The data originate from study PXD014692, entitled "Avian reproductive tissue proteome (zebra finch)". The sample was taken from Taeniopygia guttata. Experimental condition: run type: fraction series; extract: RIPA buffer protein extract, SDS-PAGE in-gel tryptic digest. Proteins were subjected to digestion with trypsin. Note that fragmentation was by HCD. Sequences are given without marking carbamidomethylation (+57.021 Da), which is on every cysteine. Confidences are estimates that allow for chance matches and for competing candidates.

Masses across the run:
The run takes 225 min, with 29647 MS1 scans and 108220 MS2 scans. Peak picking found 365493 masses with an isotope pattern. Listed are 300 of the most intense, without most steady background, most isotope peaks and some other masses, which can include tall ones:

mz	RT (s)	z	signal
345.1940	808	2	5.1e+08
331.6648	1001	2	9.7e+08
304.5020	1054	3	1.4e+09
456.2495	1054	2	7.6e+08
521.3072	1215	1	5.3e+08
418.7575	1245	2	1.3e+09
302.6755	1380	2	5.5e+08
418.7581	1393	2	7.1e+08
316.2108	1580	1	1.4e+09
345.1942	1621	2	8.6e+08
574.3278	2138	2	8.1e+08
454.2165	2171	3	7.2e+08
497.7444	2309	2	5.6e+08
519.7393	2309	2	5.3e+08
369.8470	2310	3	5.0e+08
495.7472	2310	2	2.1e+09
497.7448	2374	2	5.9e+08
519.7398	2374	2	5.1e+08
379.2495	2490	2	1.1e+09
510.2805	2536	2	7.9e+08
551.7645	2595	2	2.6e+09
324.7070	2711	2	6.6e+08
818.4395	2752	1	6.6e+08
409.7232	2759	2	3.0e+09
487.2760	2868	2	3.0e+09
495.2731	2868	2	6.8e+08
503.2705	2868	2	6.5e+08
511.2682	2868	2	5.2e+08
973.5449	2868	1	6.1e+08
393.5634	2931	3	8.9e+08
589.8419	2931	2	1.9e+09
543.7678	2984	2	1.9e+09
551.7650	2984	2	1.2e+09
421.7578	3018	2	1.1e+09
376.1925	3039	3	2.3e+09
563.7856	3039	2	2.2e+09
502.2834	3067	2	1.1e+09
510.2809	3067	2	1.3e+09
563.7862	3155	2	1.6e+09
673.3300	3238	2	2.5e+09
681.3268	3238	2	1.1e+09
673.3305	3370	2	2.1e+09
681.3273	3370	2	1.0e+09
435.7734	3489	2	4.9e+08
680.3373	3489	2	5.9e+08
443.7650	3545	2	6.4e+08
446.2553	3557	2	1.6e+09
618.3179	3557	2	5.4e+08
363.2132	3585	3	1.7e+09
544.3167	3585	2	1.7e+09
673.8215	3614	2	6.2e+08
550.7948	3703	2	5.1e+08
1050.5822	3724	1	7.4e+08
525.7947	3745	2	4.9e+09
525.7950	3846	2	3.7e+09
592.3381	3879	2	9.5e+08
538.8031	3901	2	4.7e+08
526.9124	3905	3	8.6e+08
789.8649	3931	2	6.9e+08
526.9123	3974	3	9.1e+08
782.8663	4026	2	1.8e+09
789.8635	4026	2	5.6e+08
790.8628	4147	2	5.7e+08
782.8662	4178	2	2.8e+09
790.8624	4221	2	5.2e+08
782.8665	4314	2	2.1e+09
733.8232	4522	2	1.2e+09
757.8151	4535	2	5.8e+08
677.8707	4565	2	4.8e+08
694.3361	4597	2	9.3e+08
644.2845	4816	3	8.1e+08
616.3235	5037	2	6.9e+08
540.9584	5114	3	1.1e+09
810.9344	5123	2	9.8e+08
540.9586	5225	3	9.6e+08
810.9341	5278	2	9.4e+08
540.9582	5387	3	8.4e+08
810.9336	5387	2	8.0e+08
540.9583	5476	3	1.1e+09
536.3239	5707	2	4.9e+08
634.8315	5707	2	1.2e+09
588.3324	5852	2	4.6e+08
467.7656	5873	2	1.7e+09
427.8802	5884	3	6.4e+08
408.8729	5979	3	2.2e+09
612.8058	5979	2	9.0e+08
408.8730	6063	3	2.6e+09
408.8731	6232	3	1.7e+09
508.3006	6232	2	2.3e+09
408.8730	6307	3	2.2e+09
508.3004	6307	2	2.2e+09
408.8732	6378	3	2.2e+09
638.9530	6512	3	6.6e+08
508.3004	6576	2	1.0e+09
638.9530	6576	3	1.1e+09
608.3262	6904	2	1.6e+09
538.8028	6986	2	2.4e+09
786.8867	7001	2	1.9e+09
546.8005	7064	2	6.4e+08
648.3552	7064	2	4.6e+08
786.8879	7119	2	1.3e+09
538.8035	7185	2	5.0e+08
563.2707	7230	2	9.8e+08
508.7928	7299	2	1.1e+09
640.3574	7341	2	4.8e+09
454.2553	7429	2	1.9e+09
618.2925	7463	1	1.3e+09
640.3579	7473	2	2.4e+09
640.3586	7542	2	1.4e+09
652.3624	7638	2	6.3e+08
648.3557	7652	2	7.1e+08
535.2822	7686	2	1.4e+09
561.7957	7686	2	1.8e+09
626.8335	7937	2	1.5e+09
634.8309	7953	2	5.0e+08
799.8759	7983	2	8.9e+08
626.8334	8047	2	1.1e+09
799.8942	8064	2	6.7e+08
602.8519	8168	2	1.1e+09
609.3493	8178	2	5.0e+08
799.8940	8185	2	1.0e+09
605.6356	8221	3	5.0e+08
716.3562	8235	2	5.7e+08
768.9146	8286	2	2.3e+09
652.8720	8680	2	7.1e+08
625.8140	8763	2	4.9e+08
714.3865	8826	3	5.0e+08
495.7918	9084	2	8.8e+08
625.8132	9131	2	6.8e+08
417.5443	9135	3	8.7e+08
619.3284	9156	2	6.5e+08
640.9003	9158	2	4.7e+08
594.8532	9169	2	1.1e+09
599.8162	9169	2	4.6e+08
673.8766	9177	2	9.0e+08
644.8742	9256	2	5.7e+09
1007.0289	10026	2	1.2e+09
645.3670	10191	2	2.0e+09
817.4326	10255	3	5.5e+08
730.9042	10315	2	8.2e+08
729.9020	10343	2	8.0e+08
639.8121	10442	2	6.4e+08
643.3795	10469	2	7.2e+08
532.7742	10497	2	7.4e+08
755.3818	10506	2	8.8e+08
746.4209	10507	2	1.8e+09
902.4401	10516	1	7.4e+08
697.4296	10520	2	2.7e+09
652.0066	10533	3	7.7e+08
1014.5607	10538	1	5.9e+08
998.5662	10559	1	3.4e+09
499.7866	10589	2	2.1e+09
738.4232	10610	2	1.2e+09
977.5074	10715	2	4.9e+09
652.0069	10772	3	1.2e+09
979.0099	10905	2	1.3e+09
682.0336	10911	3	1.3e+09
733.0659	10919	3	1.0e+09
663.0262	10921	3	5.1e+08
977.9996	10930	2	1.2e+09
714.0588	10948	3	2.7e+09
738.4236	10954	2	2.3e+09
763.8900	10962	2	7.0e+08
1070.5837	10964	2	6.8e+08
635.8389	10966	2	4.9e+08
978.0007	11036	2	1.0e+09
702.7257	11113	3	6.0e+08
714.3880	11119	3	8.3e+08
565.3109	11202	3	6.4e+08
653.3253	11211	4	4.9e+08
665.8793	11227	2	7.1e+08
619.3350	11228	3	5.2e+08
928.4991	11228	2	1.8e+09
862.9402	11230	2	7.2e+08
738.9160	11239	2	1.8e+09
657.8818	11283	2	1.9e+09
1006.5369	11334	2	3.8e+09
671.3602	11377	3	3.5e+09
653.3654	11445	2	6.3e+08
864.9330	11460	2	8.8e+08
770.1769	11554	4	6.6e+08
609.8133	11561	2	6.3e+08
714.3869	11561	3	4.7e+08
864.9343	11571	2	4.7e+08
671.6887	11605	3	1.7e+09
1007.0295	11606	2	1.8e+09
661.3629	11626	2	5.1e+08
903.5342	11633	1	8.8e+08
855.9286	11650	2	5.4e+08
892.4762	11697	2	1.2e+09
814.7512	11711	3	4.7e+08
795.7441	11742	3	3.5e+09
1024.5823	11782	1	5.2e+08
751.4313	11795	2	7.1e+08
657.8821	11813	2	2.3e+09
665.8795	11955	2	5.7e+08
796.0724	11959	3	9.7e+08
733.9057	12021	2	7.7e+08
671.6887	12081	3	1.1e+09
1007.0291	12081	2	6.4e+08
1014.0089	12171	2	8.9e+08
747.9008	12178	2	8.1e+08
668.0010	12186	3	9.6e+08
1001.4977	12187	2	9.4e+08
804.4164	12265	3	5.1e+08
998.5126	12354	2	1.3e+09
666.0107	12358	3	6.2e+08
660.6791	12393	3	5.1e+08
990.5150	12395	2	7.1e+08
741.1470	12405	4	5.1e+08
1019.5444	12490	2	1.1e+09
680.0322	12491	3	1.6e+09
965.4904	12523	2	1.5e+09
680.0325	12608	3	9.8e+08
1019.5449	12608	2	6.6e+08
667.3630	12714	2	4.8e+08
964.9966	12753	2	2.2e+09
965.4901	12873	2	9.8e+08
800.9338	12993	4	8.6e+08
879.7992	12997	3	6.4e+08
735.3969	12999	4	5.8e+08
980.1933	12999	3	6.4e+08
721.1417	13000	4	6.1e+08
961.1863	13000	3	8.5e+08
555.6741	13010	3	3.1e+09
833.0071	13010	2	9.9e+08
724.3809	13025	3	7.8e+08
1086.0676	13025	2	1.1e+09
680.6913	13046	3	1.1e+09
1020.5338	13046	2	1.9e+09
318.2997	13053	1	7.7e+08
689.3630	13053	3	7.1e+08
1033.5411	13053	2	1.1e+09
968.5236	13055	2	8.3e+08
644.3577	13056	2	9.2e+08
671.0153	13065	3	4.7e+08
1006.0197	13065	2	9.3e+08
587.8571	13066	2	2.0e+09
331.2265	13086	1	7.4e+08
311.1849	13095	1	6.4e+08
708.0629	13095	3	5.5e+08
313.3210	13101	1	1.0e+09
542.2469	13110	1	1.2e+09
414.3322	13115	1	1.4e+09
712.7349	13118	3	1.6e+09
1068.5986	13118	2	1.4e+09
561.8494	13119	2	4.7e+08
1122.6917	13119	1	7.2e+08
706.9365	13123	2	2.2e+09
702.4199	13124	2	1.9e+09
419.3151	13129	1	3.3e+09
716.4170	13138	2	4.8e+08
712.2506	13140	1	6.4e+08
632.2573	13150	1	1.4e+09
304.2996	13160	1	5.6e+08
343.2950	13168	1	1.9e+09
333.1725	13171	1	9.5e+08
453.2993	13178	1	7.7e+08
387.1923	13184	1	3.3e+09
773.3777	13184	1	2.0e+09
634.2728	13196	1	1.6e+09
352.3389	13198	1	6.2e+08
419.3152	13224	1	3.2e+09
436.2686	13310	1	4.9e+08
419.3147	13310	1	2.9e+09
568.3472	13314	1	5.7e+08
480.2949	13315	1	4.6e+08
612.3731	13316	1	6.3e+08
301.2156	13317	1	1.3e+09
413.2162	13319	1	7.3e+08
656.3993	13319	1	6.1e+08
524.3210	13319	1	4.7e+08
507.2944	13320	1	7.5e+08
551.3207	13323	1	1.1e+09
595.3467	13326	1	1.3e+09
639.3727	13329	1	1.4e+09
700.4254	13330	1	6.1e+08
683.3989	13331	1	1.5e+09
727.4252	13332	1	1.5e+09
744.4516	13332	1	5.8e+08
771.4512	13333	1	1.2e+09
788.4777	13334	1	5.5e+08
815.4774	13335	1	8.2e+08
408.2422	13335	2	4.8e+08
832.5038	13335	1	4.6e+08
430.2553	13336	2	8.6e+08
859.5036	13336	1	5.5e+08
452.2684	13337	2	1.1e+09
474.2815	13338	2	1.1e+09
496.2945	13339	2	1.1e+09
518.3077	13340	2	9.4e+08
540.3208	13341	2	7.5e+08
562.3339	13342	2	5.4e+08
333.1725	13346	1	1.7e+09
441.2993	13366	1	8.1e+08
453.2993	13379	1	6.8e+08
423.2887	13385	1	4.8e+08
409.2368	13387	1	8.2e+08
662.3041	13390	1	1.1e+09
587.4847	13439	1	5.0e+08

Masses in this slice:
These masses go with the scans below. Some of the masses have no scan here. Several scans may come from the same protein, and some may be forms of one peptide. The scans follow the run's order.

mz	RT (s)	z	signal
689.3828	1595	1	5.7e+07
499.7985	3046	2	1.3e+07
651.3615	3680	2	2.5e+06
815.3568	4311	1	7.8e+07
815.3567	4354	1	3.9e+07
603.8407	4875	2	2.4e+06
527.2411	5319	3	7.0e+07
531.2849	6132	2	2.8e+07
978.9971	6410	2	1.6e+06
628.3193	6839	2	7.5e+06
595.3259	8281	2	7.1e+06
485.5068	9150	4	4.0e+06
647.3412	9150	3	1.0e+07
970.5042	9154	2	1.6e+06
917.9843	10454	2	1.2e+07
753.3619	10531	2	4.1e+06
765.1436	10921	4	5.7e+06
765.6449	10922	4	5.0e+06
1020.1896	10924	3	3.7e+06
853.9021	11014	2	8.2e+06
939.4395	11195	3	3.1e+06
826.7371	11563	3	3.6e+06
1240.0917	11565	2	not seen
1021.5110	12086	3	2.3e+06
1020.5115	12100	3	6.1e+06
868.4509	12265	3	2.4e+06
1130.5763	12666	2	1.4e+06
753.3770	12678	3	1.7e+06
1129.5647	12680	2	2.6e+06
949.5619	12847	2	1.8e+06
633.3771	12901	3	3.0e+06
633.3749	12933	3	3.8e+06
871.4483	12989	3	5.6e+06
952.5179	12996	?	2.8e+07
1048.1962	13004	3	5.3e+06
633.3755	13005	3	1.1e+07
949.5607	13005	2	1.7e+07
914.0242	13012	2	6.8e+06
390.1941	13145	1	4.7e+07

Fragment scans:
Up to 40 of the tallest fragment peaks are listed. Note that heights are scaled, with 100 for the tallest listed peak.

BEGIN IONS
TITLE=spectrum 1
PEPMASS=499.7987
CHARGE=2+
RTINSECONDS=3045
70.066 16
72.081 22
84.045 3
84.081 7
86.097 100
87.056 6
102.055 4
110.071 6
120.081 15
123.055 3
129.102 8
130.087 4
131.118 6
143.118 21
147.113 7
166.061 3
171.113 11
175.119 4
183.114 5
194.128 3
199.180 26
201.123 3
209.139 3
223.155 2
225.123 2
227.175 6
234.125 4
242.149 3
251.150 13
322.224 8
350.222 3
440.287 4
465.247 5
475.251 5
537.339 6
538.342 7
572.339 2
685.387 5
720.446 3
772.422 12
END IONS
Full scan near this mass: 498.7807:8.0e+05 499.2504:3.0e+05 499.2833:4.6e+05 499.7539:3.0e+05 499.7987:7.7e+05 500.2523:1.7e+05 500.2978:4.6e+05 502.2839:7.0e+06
Match: LISPIAEGAK
Assignment confidence: highly likely
Close rivals: none
Protein: L-lactate dehydrogenase (B5G2G0)
Peak identities: 86.10 imm L/I | 199.18 a2 | 70.07 imm P | 772.42 y8 | 129.10 y1-H2O | 147.11 y1 | 84.08 imm K-NH3 | 227.18 b2 | 685.39 y7 | 475.25 y5 | 130.09 y1-NH3 | 102.06 imm E | 201.12 y2-NH3 | 84.05 imm E-H2O

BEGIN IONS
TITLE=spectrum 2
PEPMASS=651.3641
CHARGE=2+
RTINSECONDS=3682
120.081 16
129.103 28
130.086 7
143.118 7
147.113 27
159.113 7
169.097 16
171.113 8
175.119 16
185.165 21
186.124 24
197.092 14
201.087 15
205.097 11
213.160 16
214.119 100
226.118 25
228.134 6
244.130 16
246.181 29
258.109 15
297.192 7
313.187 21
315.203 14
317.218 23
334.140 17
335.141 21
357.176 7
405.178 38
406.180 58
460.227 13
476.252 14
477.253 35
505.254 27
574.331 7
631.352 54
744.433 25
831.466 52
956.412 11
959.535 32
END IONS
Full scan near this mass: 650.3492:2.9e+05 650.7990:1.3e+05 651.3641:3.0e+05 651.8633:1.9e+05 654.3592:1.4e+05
Match: VGSVQSLGGTGALR
Assignment confidence: almost certain
Close rivals: none
Protein: Aspartate aminotransferase (GOT1, A0A674G9P5)
Peak identities: 631.35 y7 | 831.47 y9 | 959.54 y10 | 129.10 a2 | 226.12 b3-H2O | 744.43 y8 | 244.13 b3 | 175.12 y1 | 574.33 y6 | 228.13 int(LGG)

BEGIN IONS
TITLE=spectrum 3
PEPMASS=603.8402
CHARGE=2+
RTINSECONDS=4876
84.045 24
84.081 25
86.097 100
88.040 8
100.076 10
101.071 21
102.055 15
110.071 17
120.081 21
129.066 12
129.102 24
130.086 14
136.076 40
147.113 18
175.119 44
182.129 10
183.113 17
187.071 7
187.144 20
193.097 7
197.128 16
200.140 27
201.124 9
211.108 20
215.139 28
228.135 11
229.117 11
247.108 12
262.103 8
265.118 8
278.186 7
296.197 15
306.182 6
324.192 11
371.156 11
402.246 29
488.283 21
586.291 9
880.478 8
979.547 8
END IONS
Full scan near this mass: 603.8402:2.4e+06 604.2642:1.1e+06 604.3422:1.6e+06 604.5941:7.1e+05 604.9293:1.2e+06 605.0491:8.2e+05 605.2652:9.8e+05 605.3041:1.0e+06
Match: QVVASAYEVIK
Assignment confidence: highly likely
Close rivals: none
Protein: L-lactate dehydrogenase (B5G2G0)
Peak identities: 86.10 imm L/I | 136.08 imm Y | 200.14 a2 | 84.08 imm K-NH3 | 84.05 imm E-H2O | 129.10 y1-H2O | 101.07 a1 | 211.11 b2-NH3 | 147.11 y1 | 102.06 imm E | 130.09 y1-NH3 | 228.14 b2 | 880.48 y8 | 979.55 y9

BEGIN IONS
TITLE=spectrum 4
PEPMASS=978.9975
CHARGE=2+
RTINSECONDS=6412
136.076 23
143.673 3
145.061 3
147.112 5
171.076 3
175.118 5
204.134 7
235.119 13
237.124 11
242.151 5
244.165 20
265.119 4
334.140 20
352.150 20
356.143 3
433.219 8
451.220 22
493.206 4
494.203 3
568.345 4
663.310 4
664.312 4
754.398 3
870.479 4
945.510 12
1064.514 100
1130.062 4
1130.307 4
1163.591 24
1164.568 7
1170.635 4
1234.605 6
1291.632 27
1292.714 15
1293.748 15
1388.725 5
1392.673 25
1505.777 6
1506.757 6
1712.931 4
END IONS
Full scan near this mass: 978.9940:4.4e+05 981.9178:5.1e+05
Match: STYVITGAVPGNTYVSGNR with an M+1 precursor
Assignment confidence: almost certain
Close rivals: none
Protein: Endonuclease domain-containing 1 protein-like (LOC100228705, A0A674GWG4)
Peak identities: 1064.51 y10 | 1291.63 y13 | 1392.67 y14 | 1163.59 y11 | 136.08 imm Y | 451.22 b4 | 334.14 b3-H2O | 352.15 b3 | 237.12 int(TY-CO) | 433.22 y4 | 1506.76 b15-NH3 | 1505.78 y15 | 1234.61 y12 | 175.12 y1 | 265.12 int(TY) | 171.08 b2-H2O | 145.06 int(SG)

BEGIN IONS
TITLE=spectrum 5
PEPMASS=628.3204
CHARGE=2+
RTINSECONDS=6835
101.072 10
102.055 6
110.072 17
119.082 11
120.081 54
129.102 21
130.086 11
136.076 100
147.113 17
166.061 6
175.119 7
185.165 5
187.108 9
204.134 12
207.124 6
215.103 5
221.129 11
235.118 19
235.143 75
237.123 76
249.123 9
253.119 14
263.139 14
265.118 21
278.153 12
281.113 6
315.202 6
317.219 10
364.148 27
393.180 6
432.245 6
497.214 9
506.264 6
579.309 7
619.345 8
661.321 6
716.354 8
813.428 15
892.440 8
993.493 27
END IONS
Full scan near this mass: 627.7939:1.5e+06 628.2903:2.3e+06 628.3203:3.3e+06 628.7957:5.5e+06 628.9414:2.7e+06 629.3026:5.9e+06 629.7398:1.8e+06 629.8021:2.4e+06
Match: YVTGTDLLDMK
Assignment confidence: highly likely
Close rivals: none
Protein: Transmembrane p24 trafficking protein 5 (TMED5, A0A674GLW1)
Peak identities: 136.08 imm Y | 235.14 a2 | 993.49 y9 | 129.10 y1-H2O | 147.11 y1 | 263.14 b2 | 278.15 y2 | 130.09 y1-NH3 | 892.44 y8 | 619.35 y5 | 506.26 y4 | 393.18 y3

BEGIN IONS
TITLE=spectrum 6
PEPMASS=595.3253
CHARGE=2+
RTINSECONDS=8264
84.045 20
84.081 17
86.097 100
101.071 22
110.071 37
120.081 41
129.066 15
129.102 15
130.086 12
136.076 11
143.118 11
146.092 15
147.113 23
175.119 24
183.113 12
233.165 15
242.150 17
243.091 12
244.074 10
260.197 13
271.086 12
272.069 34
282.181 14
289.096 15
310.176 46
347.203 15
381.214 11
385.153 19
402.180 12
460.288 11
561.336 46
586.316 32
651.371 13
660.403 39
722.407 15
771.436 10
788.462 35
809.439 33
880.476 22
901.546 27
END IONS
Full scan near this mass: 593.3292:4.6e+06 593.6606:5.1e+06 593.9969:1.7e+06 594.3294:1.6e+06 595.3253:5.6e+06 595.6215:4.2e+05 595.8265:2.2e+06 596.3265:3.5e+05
Match: (pyro)-QVVASAYEVIK
Assignment confidence: almost certain
Close rivals: none
Protein: L-lactate dehydrogenase (B5G2G0)
Peak identities: 86.10 imm L/I | 310.18 b3 | 809.44 y7 | 586.32 precursor-H2O(2+) | 147.11 y1 | 101.07 imm Q | 880.48 y8 | 84.05 a1 | 84.08 imm K-NH3 | 722.41 y6 | 129.10 y1-H2O | 282.18 a3 | 651.37 y5 | 260.20 y2 | 130.09 y1-NH3 | 183.11 a2 | 381.21 b4 | 136.08 imm Y

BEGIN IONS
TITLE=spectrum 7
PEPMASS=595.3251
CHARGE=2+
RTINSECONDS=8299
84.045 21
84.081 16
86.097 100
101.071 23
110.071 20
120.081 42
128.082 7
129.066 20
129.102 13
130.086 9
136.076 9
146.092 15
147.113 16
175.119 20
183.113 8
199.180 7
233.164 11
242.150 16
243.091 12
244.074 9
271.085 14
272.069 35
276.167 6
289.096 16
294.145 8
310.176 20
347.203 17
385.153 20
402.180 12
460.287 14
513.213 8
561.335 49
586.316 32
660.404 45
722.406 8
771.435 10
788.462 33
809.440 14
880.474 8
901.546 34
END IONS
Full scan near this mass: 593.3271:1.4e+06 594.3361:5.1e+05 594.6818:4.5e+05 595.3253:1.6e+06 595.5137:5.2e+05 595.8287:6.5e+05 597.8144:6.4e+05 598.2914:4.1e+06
The same precursor as scan 6. The peaks in common include that scan's b3, y1, y6, y7 and y8.
Match: (pyro)-QVVASAYEVIK
Assignment confidence: highly likely
Close rivals: none
Protein: L-lactate dehydrogenase (B5G2G0)
Peak identities: 86.10 imm L/I | 586.32 precursor-H2O(2+) | 101.07 imm Q | 84.05 a1 | 310.18 b3 | 147.11 y1 | 84.08 imm K-NH3 | 809.44 y7 | 129.10 y1-H2O | 136.08 imm Y | 130.09 y1-NH3 | 722.41 y6 | 880.47 y8 | 183.11 a2

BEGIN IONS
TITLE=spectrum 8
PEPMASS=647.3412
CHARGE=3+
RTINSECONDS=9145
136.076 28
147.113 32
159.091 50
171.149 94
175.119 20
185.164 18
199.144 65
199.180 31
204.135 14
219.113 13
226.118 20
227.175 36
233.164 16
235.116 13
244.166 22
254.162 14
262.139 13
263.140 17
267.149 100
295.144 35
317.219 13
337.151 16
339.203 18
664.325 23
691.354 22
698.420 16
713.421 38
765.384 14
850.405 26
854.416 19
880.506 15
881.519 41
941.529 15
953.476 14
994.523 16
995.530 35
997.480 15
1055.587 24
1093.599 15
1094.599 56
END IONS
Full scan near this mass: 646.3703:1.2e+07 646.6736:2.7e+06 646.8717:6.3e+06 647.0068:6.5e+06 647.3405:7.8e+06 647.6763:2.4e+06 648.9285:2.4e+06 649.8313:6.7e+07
Match: RPHSWWFVEPQLIDK with an M+2 precursor
Assignment confidence: almost certain
Close rivals: none
Protein: Endonuclease domain-containing 1 protein-like (LOC100228705, A0A674GWG4)
Peak identities: 159.09 imm W | 713.42 y6 | 147.11 y1 | 850.41 b6 | 664.33 b5 | 339.20 int(PQL) | 997.48 b7 | 941.53 y8 | 254.16 b2 | 765.38 y12-H2O(2+) | 262.14 y2

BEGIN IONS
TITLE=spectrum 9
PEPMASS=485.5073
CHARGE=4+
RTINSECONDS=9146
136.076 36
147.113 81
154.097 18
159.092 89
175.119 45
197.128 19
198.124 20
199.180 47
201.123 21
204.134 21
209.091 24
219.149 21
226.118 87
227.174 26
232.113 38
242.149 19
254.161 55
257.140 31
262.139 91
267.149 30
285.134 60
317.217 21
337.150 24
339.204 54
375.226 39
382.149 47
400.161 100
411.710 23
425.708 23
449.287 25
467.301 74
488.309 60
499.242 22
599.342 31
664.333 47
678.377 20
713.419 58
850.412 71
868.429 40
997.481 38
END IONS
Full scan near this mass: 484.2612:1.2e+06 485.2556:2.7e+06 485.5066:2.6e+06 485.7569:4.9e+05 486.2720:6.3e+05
Match: RPHSWWFVEPQLIDK with an M+1 precursor
Assignment confidence: almost certain
Close rivals: none
Protein: Endonuclease domain-containing 1 protein-like (LOC100228705, A0A674GWG4)
Peak identities: 262.14 y2 | 159.09 imm W | 226.12 int(PQ) | 147.11 y1 | 850.41 b6 | 488.31 y4 | 713.42 y6 | 254.16 b2 | 339.20 int(PQL) | 664.33 b5 | 199.18 int(LI-CO) | 375.23 y3 | 997.48 b7 | 599.34 y5-NH3 | 227.17 int(LI) | 425.71 b6(2+) | 499.24 b7(2+) | 198.12 int(PQ-CO) | 242.15 int(QL)

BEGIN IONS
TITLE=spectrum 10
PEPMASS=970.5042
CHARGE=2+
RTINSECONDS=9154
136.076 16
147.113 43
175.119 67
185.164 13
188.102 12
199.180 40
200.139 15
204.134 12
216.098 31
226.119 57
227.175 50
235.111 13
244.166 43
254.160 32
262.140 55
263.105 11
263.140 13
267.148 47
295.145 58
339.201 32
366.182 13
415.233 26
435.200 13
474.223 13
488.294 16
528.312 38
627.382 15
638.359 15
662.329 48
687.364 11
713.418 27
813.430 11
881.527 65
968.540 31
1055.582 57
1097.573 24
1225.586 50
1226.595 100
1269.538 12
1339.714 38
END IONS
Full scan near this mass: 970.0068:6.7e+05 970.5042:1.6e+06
Match: RPHSWWFVEPQLIDK with an M+2 precursor
Assignment confidence: about even
Close rivals: none
Protein: Endonuclease domain-containing 1 protein-like (LOC100228705, A0A674GWG4), if the peptide is right
Peak identities: 1226.60 b9 M+1 | 262.14 y2 | 1225.59 b9 | 147.11 y1 | 254.16 b2 | 713.42 y6

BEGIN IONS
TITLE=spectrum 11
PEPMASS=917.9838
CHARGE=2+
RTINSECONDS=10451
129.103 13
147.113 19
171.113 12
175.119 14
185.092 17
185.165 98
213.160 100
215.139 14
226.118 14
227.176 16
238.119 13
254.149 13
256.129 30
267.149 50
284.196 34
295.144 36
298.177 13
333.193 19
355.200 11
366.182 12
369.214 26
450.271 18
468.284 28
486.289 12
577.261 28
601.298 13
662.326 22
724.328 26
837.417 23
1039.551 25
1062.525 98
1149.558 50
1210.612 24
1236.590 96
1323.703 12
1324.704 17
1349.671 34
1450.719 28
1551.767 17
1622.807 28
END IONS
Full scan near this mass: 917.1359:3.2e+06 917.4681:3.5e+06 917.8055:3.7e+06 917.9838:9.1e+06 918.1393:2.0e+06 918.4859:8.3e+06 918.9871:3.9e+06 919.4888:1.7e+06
Match: IVATTLSSPQLFDEWK
Assignment confidence: almost certain
Close rivals: none
Protein: Aspartate aminotransferase (GOT1, A0A674G9P5)
Peak identities: 213.16 b2 | 185.17 a2 | 1062.53 y8 | 1236.59 y10 | 1149.56 y9 | 1349.67 y11 | 284.20 b3 | 468.28 b5-H2O | 577.26 y4 | 1450.72 y12 | 1622.81 y14 | 724.33 y5 | 837.42 y6 | 333.19 y2 | 147.11 y1 | 1551.77 y13 | 185.09 int(SP) | 226.12 int(PQ) | 215.14 int(TL) | 601.30 int(PQLFD) | 129.10 y1-H2O | 486.29 b5 | 171.11 int(VA)

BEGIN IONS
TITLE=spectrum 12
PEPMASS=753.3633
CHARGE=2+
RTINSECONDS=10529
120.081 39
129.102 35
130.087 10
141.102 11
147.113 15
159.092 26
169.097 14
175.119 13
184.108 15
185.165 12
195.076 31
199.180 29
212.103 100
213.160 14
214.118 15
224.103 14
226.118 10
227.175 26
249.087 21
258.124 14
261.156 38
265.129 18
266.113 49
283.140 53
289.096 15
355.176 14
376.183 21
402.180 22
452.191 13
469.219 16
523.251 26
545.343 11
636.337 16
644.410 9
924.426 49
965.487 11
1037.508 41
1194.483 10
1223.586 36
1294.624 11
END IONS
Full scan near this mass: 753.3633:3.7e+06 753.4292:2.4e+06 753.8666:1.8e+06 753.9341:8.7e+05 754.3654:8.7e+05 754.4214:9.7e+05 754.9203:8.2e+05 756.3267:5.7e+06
Match: NPAWICQLFDNK
Assignment confidence: almost certain
Close rivals: none
Protein: Endonuclease domain-containing 1 protein-like (LOC100228705, A0A674GWG4)
Peak identities: 212.10 b2 | 283.14 b3 | 924.43 y7 | 266.11 b3-NH3 | 1037.51 y8 | 120.08 imm F | 261.16 y2 | 1223.59 y9 | 129.10 y1-H2O | 195.08 b2-NH3 | 159.09 imm W | 523.25 y4 | 402.18 int(ICQ) | 376.18 y3 | 265.13 b3-H2O | 469.22 b4 | 636.34 y5 | 289.10 int(CQ) | 184.11 a2 | 147.11 y1 | 355.18 int(PAW) | 169.10 int(PA) | 258.12 int(AW) | 452.19 b4-NH3 | 1294.62 y10 | 141.10 int(PA-CO) | 130.09 y1-NH3

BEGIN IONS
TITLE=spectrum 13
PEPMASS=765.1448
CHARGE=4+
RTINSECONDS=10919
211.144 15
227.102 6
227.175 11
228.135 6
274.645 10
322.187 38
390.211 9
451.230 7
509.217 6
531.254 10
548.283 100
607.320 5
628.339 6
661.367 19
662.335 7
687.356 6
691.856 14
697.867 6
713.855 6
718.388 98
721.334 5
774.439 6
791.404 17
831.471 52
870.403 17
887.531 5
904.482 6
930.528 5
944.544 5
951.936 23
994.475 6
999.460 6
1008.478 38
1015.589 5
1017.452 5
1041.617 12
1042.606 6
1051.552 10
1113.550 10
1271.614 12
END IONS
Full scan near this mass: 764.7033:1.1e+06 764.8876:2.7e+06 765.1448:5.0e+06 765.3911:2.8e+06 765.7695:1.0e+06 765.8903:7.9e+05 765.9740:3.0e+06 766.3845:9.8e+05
Match: KVEQM(ox)IANDNSLNHEYLPILGLPEFR with an M+1 precursor
Assignment confidence: highly likely
Close rivals: none
Protein: Aspartate aminotransferase (GOT1, A0A674G9P5)
Peak identities: 548.28 y4 | 718.39 y6 | 831.47 y7 | 322.19 y2 | 1008.48 b17(2+) | 951.94 b16(2+) | 661.37 y5 | 870.40 b15(2+) | 211.14 b2-NH3 | 1041.62 y9 | 227.18 int(IL) | 1113.55 b19(2+) | 531.25 y4-NH3 | 274.65 y4(2+) | 451.23 y3 | 227.10 int(PE) | 228.14 int(LN)

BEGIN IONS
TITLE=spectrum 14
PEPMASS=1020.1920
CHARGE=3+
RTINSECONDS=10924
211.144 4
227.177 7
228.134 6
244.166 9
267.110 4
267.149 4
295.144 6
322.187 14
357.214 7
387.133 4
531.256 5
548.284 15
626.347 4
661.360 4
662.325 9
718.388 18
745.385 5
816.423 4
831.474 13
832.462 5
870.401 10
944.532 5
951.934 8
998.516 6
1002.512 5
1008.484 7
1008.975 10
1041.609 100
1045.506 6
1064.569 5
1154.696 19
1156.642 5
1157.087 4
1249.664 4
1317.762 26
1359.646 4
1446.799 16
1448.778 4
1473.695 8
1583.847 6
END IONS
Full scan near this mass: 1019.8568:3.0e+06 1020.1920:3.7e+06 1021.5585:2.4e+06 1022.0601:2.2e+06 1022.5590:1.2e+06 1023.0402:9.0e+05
Match: KVEQM(ox)IANDNSLNHEYLPILGLPEFR with an M+2 precursor
Assignment confidence: almost certain
Close rivals: none
Protein: Aspartate aminotransferase (GOT1, A0A674G9P5)
Peak identities: 1041.61 y9 | 1317.76 y11 | 1154.70 y10 | 718.39 y6 | 1446.80 y12 | 548.28 y4 | 322.19 y2 | 831.47 y7 | 870.40 b15(2+) | 1473.70 b13 | 951.93 b16(2+) | 227.18 int(IL) | 1008.48 b17(2+) | 357.21 b3 | 1045.51 b9 | 228.13 int(LN) | 1583.85 y13 | 745.39 b6 | 531.26 y4-NH3 | 661.36 y5 | 1359.65 b12 | 267.11 int(HE) | 816.42 b7 | 211.14 b2-NH3

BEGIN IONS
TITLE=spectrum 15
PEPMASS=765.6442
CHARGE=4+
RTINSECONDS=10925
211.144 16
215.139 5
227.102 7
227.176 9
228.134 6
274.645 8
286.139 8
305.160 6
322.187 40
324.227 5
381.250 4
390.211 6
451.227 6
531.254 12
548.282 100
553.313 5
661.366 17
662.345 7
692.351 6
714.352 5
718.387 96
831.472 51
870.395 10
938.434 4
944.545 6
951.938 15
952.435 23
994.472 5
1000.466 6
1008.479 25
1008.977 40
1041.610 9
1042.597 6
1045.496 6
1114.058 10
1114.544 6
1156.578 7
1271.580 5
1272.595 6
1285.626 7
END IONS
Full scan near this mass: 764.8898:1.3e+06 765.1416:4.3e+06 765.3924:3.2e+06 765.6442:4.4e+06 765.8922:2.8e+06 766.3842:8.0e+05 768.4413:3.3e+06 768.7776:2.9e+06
Match: KVEQM(ox)IANDNSLNHEYLPILGLPEFR with an M+3 precursor
Assignment confidence: highly likely
Close rivals: none
Protein: Aspartate aminotransferase (GOT1, A0A674G9P5)
Peak identities: 548.28 y4 | 718.39 y6 | 831.47 y7 | 322.19 y2 | 1008.98 b17(2+) M+1 | 1008.48 b17(2+) | 952.44 b16(2+) M+1 | 661.37 y5 | 211.14 b2-NH3 | 951.94 b16(2+) | 531.25 y4-NH3 | 870.40 b15(2+) | 1041.61 y9 | 227.18 int(IL) | 274.65 y4(2+) | 1156.58 y20(2+) | 227.10 int(PE) | 451.23 y3 | 228.13 int(LN) | 305.16 y2-NH3 | 1045.50 b9 | 324.23 int(LPI) | 381.25 int(PILG)

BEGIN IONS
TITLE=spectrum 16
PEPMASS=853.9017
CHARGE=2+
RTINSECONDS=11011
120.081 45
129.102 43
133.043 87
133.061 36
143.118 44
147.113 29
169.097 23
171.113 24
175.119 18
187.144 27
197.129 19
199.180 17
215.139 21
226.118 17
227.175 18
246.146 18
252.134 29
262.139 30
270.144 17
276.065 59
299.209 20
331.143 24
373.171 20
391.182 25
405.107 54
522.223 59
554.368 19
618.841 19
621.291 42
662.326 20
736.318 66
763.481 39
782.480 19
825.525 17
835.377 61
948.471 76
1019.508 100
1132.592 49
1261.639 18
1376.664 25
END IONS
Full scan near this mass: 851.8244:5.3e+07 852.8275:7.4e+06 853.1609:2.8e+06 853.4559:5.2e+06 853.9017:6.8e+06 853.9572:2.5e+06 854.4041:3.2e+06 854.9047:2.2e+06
Match: GLCDELALVDVMEDK
Assignment confidence: almost certain
Close rivals: none
Protein: L-lactate dehydrogenase (B5G2G0)
Peak identities: 1019.51 y9 | 133.04 imm C(cam) | 948.47 y8 | 736.32 y6 | 276.07 int(CD) | 522.22 y4 | 405.11 int(CDE) | 1132.59 y10 | 143.12 a2 | 129.10 y1-H2O | 621.29 y5 | 262.14 y2 | 147.11 y1 | 391.18 y3 | 1376.66 y12 | 171.11 b2 | 331.14 b3 | 373.17 y3-H2O | 1261.64 y11

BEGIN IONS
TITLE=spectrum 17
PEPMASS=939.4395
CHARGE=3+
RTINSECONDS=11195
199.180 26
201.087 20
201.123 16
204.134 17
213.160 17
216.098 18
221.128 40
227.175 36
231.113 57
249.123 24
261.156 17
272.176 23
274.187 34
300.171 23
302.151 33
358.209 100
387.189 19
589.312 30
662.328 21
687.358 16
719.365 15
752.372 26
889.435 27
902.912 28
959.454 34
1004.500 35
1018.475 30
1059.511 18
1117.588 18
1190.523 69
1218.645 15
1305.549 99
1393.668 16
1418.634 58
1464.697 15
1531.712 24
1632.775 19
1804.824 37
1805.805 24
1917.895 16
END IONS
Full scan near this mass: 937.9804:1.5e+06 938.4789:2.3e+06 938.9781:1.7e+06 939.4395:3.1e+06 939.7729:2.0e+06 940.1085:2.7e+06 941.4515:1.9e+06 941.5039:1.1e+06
Match: FTAESYTVLGDTLIDGDEHYWEVR
Assignment confidence: almost certain
Close rivals: none
Protein: Fibronectin type III and SPRY domain containing 1 (FSD1, A0A674GZV5)
Peak identities: 1305.55 y10 | 1190.52 y9 | 1418.63 y11 | 231.11 b2-H2O | 221.13 a2 | 1804.82 y15 | 227.18 int(LI) | 274.19 y2 | 959.45 y16(2+) | 302.15 b3-H2O | 589.31 y4 | 1018.48 y7 | 902.91 y15(2+) | 889.44 y6 | 199.18 int(LI-CO) | 752.37 y5 | 249.12 b2 | 1531.71 y12 | 201.09 int(AE) | 1632.78 y13 | 387.19 int(LGDT) | 1059.51 y18(2+) | 213.16 int(VL) | 201.12 int(TV) | 1917.90 y16

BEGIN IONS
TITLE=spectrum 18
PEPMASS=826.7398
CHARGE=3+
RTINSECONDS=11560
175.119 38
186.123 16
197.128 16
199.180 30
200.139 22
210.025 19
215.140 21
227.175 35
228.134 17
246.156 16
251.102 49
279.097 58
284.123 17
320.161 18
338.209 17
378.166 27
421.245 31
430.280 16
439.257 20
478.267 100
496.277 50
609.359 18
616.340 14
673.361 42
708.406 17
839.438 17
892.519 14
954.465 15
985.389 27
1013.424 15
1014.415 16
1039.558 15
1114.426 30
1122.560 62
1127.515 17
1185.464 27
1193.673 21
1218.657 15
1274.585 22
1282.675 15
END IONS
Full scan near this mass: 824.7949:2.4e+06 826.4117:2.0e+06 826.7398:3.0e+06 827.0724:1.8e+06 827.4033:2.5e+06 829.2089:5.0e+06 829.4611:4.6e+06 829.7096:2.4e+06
Match: GVYVIGSCGFDSIPADMGVLYTR with an M+1 precursor
Assignment confidence: highly likely
Close rivals: none
Protein: Saccharopine dehydrogenase-like oxidoreductase (SCCPDH, H0ZDM1)
Peak identities: 1122.56 y10 | 175.12 y1 | 320.16 b3 | 839.44 y7 | 708.41 y6 | 954.47 y8

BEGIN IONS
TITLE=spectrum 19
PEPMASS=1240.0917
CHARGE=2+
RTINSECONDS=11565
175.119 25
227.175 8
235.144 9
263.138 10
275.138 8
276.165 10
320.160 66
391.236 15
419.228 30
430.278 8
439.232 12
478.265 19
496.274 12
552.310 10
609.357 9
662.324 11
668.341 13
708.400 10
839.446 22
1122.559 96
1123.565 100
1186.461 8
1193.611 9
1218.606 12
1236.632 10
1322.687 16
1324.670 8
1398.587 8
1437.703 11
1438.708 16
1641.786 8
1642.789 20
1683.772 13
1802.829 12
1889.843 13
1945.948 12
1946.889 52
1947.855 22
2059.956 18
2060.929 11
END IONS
Match: GVYVIGSCGFDSIPADMGVLYTR with an M+2 precursor
Assignment confidence: almost certain
Close rivals: none
Protein: Saccharopine dehydrogenase-like oxidoreductase (SCCPDH, H0ZDM1)
Peak identities: 1123.57 y10 M+1 | 1122.56 y10 | 320.16 b3 | 419.23 b4 | 175.12 y1 | 839.45 y7 | 1642.79 y15 M+1 | 1438.71 y13 M+1 | 1322.69 y12 | 391.24 a4 | 1218.61 y11-NH3 | 439.23 y3 | 1437.70 y13 | 552.31 y4 | 276.17 y2 | 263.14 int(VY) | 708.40 y6 | 235.14 int(VY-CO) | 1641.79 y15

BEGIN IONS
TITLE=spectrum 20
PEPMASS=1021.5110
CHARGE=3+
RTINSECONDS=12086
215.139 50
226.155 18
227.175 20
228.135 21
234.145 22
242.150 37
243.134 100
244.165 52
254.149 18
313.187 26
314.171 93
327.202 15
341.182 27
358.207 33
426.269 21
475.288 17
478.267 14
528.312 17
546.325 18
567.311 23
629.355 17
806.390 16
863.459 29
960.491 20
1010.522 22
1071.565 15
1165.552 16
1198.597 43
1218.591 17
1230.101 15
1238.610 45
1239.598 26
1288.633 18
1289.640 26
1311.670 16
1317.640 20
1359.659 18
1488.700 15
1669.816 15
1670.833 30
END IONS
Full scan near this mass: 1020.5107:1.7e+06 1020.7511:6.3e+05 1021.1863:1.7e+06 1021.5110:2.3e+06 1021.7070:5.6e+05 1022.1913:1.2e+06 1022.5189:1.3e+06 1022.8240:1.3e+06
Match: LEALGTPGTWN(deam)HITEQIGMFSFTGLNPK with an M+2 precursor
Assignment confidence: highly likely
Close rivals: none
Protein: Aspartate aminotransferase (GOT1, A0A674G9P5)
Peak identities: 243.13 b2 | 314.17 b3 | 244.17 y2 | 215.14 a2 | 1238.61 y22(2+) | 1198.60 y11 | 242.15 int(QI) | 358.21 y3 | 1670.83 y15 M+1 | 863.46 y8 | 341.18 y3-NH3 | 567.31 b6-H2O | 1010.52 y9 | 228.14 int(LN) | 960.49 b18(2+) | 1317.64 y24(2+) | 226.16 y2-H2O | 629.36 y6 | 528.31 y5 | 1311.67 y12 | 1669.82 y15 | 1230.10 y22-NH3(2+)

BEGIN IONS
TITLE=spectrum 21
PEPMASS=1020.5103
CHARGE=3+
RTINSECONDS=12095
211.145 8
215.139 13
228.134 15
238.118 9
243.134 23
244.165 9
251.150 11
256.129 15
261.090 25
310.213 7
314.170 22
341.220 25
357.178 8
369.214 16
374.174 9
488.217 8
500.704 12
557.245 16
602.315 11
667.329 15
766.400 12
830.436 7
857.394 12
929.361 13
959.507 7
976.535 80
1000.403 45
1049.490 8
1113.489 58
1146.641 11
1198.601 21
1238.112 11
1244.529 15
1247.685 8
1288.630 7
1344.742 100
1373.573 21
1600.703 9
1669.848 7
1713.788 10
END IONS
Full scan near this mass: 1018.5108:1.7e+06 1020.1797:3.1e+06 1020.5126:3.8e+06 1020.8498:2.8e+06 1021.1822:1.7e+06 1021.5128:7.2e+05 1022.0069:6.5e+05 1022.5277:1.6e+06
Match: LEALGTPGTWNHITEQIGMFSFTGLNPK
Assignment confidence: highly likely
Close rivals: none
Protein: Aspartate aminotransferase (GOT1, A0A674G9P5)
Peak identities: 243.13 b2 | 314.17 b3 | 1198.60 y11 | 215.14 a2 | 1238.11 y22(2+) | 244.17 y2 | 1288.63 y23(2+) | 1669.85 y15

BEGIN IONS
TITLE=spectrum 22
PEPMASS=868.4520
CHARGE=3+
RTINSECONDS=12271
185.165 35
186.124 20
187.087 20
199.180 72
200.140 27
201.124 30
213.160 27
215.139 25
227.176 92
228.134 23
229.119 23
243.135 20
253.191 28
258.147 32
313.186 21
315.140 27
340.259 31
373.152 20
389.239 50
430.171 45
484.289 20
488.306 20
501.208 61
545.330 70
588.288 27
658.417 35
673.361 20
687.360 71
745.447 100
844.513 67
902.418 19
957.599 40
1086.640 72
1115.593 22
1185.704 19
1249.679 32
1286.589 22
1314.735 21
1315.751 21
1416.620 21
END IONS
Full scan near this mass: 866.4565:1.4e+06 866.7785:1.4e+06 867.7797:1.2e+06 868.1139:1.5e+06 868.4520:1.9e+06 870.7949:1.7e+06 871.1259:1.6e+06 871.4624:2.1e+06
Match: DAWGAIAENDKNMVELVSLGVLEK with an M+2 precursor
Assignment confidence: highly likely
Close rivals: none
Protein: Endonuclease domain-containing 1 protein-like (LOC100228705, A0A674GWG4)
Peak identities: 745.45 y7 | 1086.64 y10 | 545.33 y5 | 844.51 y8 | 501.21 b5 | 389.24 y3 | 430.17 b4 | 957.60 y9 | 185.17 int(LV-CO) | 658.42 y6 | 258.15 y2-H2O | 201.12 int(SL) | 213.16 int(LV) | 215.14 int(EL-CO) | 229.12 int(VE) | 313.19 int(GAIA) | 1416.62 b13 | 488.31 y4 | 243.14 int(EL) | 373.15 b3 | 1185.70 y11

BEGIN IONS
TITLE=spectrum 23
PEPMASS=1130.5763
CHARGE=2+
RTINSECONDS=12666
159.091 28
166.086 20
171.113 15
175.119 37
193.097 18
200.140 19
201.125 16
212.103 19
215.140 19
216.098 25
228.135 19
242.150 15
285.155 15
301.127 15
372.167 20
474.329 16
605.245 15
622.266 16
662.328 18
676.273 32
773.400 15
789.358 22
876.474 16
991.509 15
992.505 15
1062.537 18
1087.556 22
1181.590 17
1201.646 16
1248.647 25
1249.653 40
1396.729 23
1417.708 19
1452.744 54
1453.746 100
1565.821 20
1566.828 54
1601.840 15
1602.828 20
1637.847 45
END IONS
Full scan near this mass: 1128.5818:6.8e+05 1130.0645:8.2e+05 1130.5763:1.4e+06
Match: GYTNWAIGFSVADLCETILK with an M+2 precursor
Assignment confidence: highly likely
Close rivals: none
Protein: L-lactate dehydrogenase (B5G2G0)
Peak identities: 1453.75 y13 M+1 | 1452.74 y13 | 1566.83 y14 M+1 | 1249.65 y11 M+1 | 676.27 b6-NH3 | 159.09 imm W | 1248.65 y11 | 789.36 b7-NH3 | 1565.82 y14 | 372.17 int(NWA) | 1062.54 y9 | 193.10 a2 | 622.27 b5 | 876.47 y7 | 474.33 y4 | 242.15 int(AIG) | 605.25 b5-NH3 | 992.51 y8 M+1 | 991.51 y8

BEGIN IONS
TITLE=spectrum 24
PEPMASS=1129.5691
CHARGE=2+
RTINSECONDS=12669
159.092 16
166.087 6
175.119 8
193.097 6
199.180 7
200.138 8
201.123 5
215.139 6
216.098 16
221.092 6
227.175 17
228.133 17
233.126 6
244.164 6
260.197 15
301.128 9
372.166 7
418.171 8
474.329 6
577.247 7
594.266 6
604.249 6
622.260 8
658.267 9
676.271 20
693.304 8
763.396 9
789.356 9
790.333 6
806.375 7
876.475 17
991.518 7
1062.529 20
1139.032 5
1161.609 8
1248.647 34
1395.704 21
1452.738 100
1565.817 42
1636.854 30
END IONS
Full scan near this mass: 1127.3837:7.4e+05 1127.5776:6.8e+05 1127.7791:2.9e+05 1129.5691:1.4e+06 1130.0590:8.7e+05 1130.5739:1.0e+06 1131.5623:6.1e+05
Match: GYTNWAIGFSVADLCETILK
Assignment confidence: highly likely
Close rivals: none
Protein: L-lactate dehydrogenase (B5G2G0)
Peak identities: 1452.74 y13 | 1565.82 y14 | 1248.65 y11 | 1636.85 y15 | 1395.70 y12 | 676.27 b6-NH3 | 1062.53 y9 | 876.48 y7 | 227.18 int(IL) | 216.10 int(TN) | 159.09 imm W | 260.20 y2 | 789.36 b7-NH3 | 301.13 int(NW) | 763.40 y6 | 622.26 b5 | 418.17 b4-H2O | 693.30 b6 | 1161.61 y10 | 372.17 int(NWA) | 991.52 y8 | 199.18 int(IL-CO) | 806.38 b7 | 221.09 b2 | 215.14 int(TI) | 193.10 a2 | 474.33 y4 | 594.27 a5 | 604.25 b5-H2O

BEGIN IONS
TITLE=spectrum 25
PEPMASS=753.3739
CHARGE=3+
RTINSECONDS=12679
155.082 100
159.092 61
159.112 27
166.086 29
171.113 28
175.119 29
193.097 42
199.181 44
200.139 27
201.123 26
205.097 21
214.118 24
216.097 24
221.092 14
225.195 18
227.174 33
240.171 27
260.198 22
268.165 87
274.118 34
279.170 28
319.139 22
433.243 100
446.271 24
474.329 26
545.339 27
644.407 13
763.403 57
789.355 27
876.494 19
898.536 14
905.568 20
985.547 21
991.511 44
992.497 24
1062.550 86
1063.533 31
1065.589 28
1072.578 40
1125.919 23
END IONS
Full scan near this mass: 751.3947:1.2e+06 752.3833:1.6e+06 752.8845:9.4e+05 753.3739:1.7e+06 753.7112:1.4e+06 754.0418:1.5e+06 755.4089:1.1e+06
The same neutral mass as scan 24, in a different charge state and at about the same time. Recurring here: that scan's b2, y2, y4, y6, y7, y8 and y9.
Match: GYTNWAIGFSVADLCETILK
Assignment confidence: highly likely
Close rivals: none
Protein: L-lactate dehydrogenase (B5G2G0)
Peak identities: 1062.55 y9 | 159.09 imm W | 763.40 y6 | 991.51 y8 | 193.10 a2 | 789.36 b7-NH3 | 474.33 y4 | 260.20 y2 | 876.49 y7 | 221.09 b2

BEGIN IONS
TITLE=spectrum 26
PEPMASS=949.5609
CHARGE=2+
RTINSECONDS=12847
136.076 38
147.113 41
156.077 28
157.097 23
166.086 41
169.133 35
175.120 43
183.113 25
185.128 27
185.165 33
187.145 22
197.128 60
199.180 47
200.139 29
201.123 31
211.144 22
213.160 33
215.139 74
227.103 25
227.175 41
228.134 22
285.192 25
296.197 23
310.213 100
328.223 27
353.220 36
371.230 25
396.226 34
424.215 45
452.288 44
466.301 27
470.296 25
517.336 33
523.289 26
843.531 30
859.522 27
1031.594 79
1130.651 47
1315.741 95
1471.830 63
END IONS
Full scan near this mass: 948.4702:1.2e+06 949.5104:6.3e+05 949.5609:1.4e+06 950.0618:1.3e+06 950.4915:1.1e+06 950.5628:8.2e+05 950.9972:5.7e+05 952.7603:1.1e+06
Match: ITIVGVGQVGMAAAISVLAK
Assignment confidence: highly likely
Close rivals: none
Protein: L-lactate dehydrogenase (B5G2G0)
Peak identities: 310.21 b3-H2O | 1315.74 y14 | 1031.59 y11 | 215.14 b2 | 1471.83 y16 | 197.13 b2-H2O | 1130.65 y12 | 147.11 y1 | 185.17 int(IV-CO) | 517.34 y5 | 213.16 int(IV) | 201.12 y2-NH3 | 843.53 y9 | 200.14 y2-H2O | 185.13 int(AI) | 466.30 b5-H2O | 328.22 b3 | 371.23 int(TIVG) | 157.10 int(VG) | 228.13 int(QV) | 187.15 a2

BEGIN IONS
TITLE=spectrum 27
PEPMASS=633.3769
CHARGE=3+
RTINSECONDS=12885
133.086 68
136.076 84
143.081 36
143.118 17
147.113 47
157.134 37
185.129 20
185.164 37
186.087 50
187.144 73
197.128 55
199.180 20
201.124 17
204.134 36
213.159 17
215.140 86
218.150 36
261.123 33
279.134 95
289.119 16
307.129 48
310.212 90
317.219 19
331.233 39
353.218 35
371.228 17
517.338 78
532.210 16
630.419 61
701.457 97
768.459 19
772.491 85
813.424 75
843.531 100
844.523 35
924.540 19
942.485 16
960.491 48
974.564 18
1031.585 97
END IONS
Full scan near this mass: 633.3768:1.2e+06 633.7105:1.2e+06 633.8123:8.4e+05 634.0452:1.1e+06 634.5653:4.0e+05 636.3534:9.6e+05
The same neutral mass as scan 26, in a different charge state. The peaks in common include scan 26's b2, y1, y5, y9 and y11.
Match: ITIVGVGQVGMAAAISVLAK
Assignment confidence: almost certain
Close rivals: none
Protein: L-lactate dehydrogenase (B5G2G0)
Peak identities: 843.53 y9 | 1031.59 y11 | 701.46 y7 | 310.21 b3-H2O | 215.14 b2 | 772.49 y8 | 517.34 y5 | 187.14 a2 | 630.42 y6 | 197.13 b2-H2O | 186.09 int(GQ) | 147.11 y1 | 331.23 y3 | 157.13 int(AI-CO) | 185.16 int(IV-CO) | 143.08 int(AA) | 218.15 y2 | 185.13 int(AI) | 768.46 b8 | 924.54 b10 | 974.56 y10 | 213.16 int(IV) | 201.12 y2-NH3 | 371.23 int(TIVG)

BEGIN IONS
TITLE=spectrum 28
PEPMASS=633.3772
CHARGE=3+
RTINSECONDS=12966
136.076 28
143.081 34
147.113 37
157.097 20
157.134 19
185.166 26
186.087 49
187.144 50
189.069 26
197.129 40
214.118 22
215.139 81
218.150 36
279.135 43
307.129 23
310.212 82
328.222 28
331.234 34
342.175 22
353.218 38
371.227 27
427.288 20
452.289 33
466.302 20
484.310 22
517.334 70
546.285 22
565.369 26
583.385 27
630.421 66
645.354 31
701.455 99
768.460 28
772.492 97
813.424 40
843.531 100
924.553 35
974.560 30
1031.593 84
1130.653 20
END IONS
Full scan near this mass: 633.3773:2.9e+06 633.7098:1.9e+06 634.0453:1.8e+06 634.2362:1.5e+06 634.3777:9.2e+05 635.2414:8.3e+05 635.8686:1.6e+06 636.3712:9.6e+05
Same precursor as scan 27. The peaks in common include that scan's y3, y5, y6, y7, y8, y9, y10 and y11.
Match: ITIVGVGQVGMAAAISVLAK
Assignment confidence: almost certain
Close rivals: none
Protein: L-lactate dehydrogenase (B5G2G0)
Peak identities: 843.53 y9 | 701.46 y7 | 772.49 y8 | 1031.59 y11 | 310.21 b3-H2O | 215.14 b2 | 517.33 y5 | 630.42 y6 | 187.14 a2 | 186.09 int(GQ) | 197.13 b2-H2O | 147.11 y1 | 218.15 y2 | 924.55 b10 | 331.23 y3 | 143.08 int(AA) | 974.56 y10 | 768.46 b8 | 328.22 b3 | 371.23 int(TIVG) | 583.39 b6 | 565.37 b6-H2O | 189.07 int(GM) | 214.12 int(GVG) | 484.31 b5 | 342.18 int(GVGQ) | 1130.65 y12 | 157.10 int(VG) | 427.29 b4 | 466.30 b5-H2O

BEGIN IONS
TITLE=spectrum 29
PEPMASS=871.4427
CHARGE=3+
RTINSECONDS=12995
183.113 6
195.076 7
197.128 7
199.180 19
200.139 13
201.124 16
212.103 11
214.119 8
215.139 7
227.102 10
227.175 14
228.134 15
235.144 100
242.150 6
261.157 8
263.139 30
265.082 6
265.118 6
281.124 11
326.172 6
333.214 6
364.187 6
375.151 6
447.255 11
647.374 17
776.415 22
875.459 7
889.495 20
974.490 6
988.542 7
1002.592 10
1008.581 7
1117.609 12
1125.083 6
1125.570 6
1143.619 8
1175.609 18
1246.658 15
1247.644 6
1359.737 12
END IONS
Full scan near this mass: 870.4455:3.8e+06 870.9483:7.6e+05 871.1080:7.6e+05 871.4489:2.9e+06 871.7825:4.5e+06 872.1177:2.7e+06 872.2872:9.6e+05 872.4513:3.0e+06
Match: YVTGTDLLDM(ox)KLEDILESINSVK
Assignment confidence: highly likely
Close rivals: none
Protein: Transmembrane p24 trafficking protein 5 (TMED5, A0A674GLW1)
Peak identities: 235.14 a2 | 263.14 b2 | 776.42 y7 | 889.50 y8 | 199.18 int(LL-CO) | 1175.61 y21(2+) | 647.37 y6 | 201.12 int(VT) | 228.13 int(IN) | 1246.66 y11 | 227.18 int(LL) | 200.14 int(IN-CO) | 1117.61 y10 | 1359.74 y12 | 447.26 y4 | 1002.59 y9 | 988.54 y17(2+) | 875.46 y15(2+) | 974.49 b17-H2O(2+) | 183.11 int(VT-H2O) | 364.19 b3 | 375.15 int(TGTD) | 1125.08 y20(2+) | 333.21 y3

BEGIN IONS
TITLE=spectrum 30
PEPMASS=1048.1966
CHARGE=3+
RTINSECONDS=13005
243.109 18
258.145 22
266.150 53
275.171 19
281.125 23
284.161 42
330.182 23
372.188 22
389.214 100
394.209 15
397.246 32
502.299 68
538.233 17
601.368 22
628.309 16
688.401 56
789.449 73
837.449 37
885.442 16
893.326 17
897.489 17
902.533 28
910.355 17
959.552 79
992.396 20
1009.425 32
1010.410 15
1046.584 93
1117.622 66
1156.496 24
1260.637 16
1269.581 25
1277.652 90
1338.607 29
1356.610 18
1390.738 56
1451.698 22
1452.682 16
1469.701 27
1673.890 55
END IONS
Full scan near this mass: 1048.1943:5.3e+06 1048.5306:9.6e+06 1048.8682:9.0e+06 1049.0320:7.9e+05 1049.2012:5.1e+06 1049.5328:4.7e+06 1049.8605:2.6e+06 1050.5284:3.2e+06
Match: GM(ox)YGIENEVFLSLPSVLCASGLTSVINQK
Assignment confidence: almost certain
Close rivals: none
Protein: L-lactate dehydrogenase (B5G2G0)
Peak identities: 389.21 y3 | 1046.58 y10 | 1277.65 y12 | 959.55 y9 | 789.45 y7 | 502.30 y4 | 1117.62 y11 | 1390.74 y13 | 688.40 y6 | 1673.89 y16 | 266.15 int(PSV-H2O) | 284.16 int(PSV) | 837.45 y16(2+) | 1009.43 b9 | 397.25 int(LPSV) | 1338.61 b12-H2O | 902.53 y8 | 1469.70 b13 | 1269.58 b11 | 1156.50 b10 | 372.19 y3-NH3 | 258.15 y2-NH3 | 601.37 y5 | 1451.70 b13-H2O | 992.40 b9-NH3 | 275.17 y2 | 1356.61 b12 | 243.11 int(NQ) | 910.36 b8 | 538.23 b5 | 1260.64 y12-NH3 | 1452.68 b13-NH3 | 628.31 int(PSVLCA)

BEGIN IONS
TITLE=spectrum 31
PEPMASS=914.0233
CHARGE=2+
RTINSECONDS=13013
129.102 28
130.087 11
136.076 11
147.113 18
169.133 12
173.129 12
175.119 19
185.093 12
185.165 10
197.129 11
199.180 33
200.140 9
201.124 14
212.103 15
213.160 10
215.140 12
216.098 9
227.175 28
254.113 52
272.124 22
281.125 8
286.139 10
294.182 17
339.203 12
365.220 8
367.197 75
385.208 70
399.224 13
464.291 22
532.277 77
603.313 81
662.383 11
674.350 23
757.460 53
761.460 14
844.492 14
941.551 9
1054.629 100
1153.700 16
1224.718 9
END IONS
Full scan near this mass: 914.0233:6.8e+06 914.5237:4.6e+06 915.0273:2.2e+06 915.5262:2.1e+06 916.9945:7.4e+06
Match: (ac)-AASIFAAVPLSPPVAVFK
Assignment confidence: almost certain
Close rivals: none
Protein: Aspartate aminotransferase (GOT1, A0A674G9P5)
Peak identities: 1054.63 y10 | 603.31 b6 | 532.28 b5 | 367.20 b4-H2O | 385.21 b4 | 757.46 y7 | 254.11 b3-H2O | 129.10 y1-H2O | 674.35 b7 | 464.29 y4 | 272.12 b3 | 147.11 y1 | 294.18 y2 | 1153.70 y11 | 201.12 int(SI) | 844.49 y8 | 173.13 int(SI-CO) | 169.13 int(VP-CO) | 339.20 int(AAVP) | 185.09 b2 | 197.13 int(VP) | 130.09 y1-NH3 | 365.22 int(PPVA)

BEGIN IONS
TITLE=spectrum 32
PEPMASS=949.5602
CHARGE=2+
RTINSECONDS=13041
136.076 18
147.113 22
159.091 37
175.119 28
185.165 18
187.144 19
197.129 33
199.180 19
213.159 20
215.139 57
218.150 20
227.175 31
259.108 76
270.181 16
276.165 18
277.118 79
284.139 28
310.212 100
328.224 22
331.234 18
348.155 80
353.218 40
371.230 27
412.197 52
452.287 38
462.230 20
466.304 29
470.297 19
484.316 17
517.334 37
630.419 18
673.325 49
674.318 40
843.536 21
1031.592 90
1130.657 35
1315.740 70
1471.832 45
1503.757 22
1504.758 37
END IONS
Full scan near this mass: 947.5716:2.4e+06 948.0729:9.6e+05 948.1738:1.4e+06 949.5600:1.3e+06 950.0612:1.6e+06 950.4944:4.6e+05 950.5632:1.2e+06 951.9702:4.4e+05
The same precursor as scan 26, but 3 min later. Recurring here: scan 26's b3, y1, y5, y9, y11, y12, y14 and y16.
Match: ITIVGVGQVGMAAAISVLAK
Assignment confidence: almost certain
Close rivals: none
Protein: L-lactate dehydrogenase (B5G2G0)
Peak identities: 310.21 b3-H2O | 1031.59 y11 | 1315.74 y14 | 215.14 b2 | 1471.83 y16 | 517.33 y5 | 1130.66 y12 | 197.13 b2-H2O | 466.30 b5-H2O | 371.23 int(TIVG) | 147.11 y1 | 328.22 b3 | 843.54 y9 | 213.16 int(IV) | 218.15 y2 | 187.14 a2 | 630.42 y6 | 331.23 y3 | 185.17 int(IV-CO) | 484.32 b5 | 270.18 int(IVG)

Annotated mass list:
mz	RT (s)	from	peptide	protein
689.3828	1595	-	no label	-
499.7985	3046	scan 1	LISPIAEGAK	L-lactate dehydrogenase (B5G2G0)
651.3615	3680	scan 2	VGSVQSLGGTGALR	GOT1
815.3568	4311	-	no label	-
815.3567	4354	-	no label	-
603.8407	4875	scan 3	QVVASAYEVIK	L-lactate dehydrogenase (B5G2G0)
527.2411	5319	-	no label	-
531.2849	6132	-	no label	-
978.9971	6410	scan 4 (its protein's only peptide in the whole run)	STYVITGAVPGNTYVSGNR with an M+1 precursor	Endonuclease domain-containing 1 protein-like (A0A674GWG4) (rests on one peptide)
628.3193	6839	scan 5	YVTGTDLLDMK	TMED5
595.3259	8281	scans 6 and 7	(pyro)-QVVASAYEVIK	L-lactate dehydrogenase (B5G2G0)
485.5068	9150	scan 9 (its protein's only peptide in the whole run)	RPHSWWFVEPQLIDK with an M+1 precursor	Endonuclease domain-containing 1 protein-like (A0A674GWG4) (rests on one peptide)
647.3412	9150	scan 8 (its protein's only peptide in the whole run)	RPHSWWFVEPQLIDK with an M+2 precursor	Endonuclease domain-containing 1 protein-like (A0A674GWG4) (rests on one peptide)
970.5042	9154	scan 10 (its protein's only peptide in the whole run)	RPHSWWFVEPQLIDK with an M+2 precursor (only a guess)	Endonuclease domain-containing 1 protein-like (A0A674GWG4), if the peptide is right (rests on one peptide)
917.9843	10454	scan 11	IVATTLSSPQLFDEWK	GOT1
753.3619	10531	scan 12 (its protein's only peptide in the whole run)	NPAWICQLFDNK	Endonuclease domain-containing 1 protein-like (A0A674GWG4) (rests on one peptide)
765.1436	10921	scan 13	KVEQM(ox)IANDNSLNHEYLPILGLPEFR with an M+1 precursor	GOT1
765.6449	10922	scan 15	KVEQM(ox)IANDNSLNHEYLPILGLPEFR with an M+3 precursor	GOT1
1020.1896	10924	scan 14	KVEQM(ox)IANDNSLNHEYLPILGLPEFR with an M+2 precursor	GOT1
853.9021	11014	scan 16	GLCDELALVDVMEDK	L-lactate dehydrogenase (B5G2G0)
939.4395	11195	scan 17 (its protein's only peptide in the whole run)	FTAESYTVLGDTLIDGDEHYWEVR	FSD1 (rests on one peptide)
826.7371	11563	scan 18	GVYVIGSCGFDSIPADMGVLYTR with an M+1 precursor	SCCPDH
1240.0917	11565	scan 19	GVYVIGSCGFDSIPADMGVLYTR with an M+2 precursor	SCCPDH
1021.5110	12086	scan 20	LEALGTPGTWN(deam)HITEQIGMFSFTGLNPK with an M+2 precursor	GOT1
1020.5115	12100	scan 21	LEALGTPGTWNHITEQIGMFSFTGLNPK	GOT1
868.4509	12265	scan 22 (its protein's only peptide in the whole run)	DAWGAIAENDKNMVELVSLGVLEK with an M+2 precursor	Endonuclease domain-containing 1 protein-like (A0A674GWG4) (rests on one peptide)
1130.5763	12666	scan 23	GYTNWAIGFSVADLCETILK with an M+2 precursor	L-lactate dehydrogenase (B5G2G0)
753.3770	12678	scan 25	GYTNWAIGFSVADLCETILK	L-lactate dehydrogenase (B5G2G0)
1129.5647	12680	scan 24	GYTNWAIGFSVADLCETILK	L-lactate dehydrogenase (B5G2G0)
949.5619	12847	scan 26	ITIVGVGQVGMAAAISVLAK	L-lactate dehydrogenase (B5G2G0)
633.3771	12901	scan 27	ITIVGVGQVGMAAAISVLAK	L-lactate dehydrogenase (B5G2G0)
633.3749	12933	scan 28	ITIVGVGQVGMAAAISVLAK	L-lactate dehydrogenase (B5G2G0)
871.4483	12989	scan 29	YVTGTDLLDM(ox)KLEDILESINSVK	TMED5
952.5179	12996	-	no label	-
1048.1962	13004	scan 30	GM(ox)YGIENEVFLSLPSVLCASGLTSVINQK	L-lactate dehydrogenase (B5G2G0)
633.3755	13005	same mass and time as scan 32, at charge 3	ITIVGVGQVGMAAAISVLAK	L-lactate dehydrogenase (B5G2G0)
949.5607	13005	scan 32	ITIVGVGQVGMAAAISVLAK	L-lactate dehydrogenase (B5G2G0)
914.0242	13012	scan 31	(ac)-AASIFAAVPLSPPVAVFK	GOT1
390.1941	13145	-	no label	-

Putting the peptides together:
- Scans 1, 3, 6, 7, 16, 23, 24, 25, 26, 27, 28, 30 and 32: 6 peptides of L-lactate dehydrogenase (B5G2G0). These scans cover residues 8-17, 23-57, 233-243, 246-265 and 279-307 of its 333 residues.
- Scans 2, 11, 13, 14, 15, 20, 21 and 31: 5 peptides of Aspartate aminotransferase (GOT1, A0A674G9P5). These scans cover residues 311-328, 364-389, 409-422, 614-629 and 650-677 of its 721 residues.
- Scans 4, 8, 9, 12 and 22: 4 peptides of Endonuclease domain-containing 1 protein-like (LOC100228705, A0A674GWG4). These scans cover residues 46-57, 85-99, 193-211 and 233-256 of its 282 residues. Scan 10 may belong here too.
- Scans 5 and 29: 2 peptides of Transmembrane p24 trafficking protein 5 (TMED5, A0A674GLW1). These scans cover residues 140-162 of its 227 residues.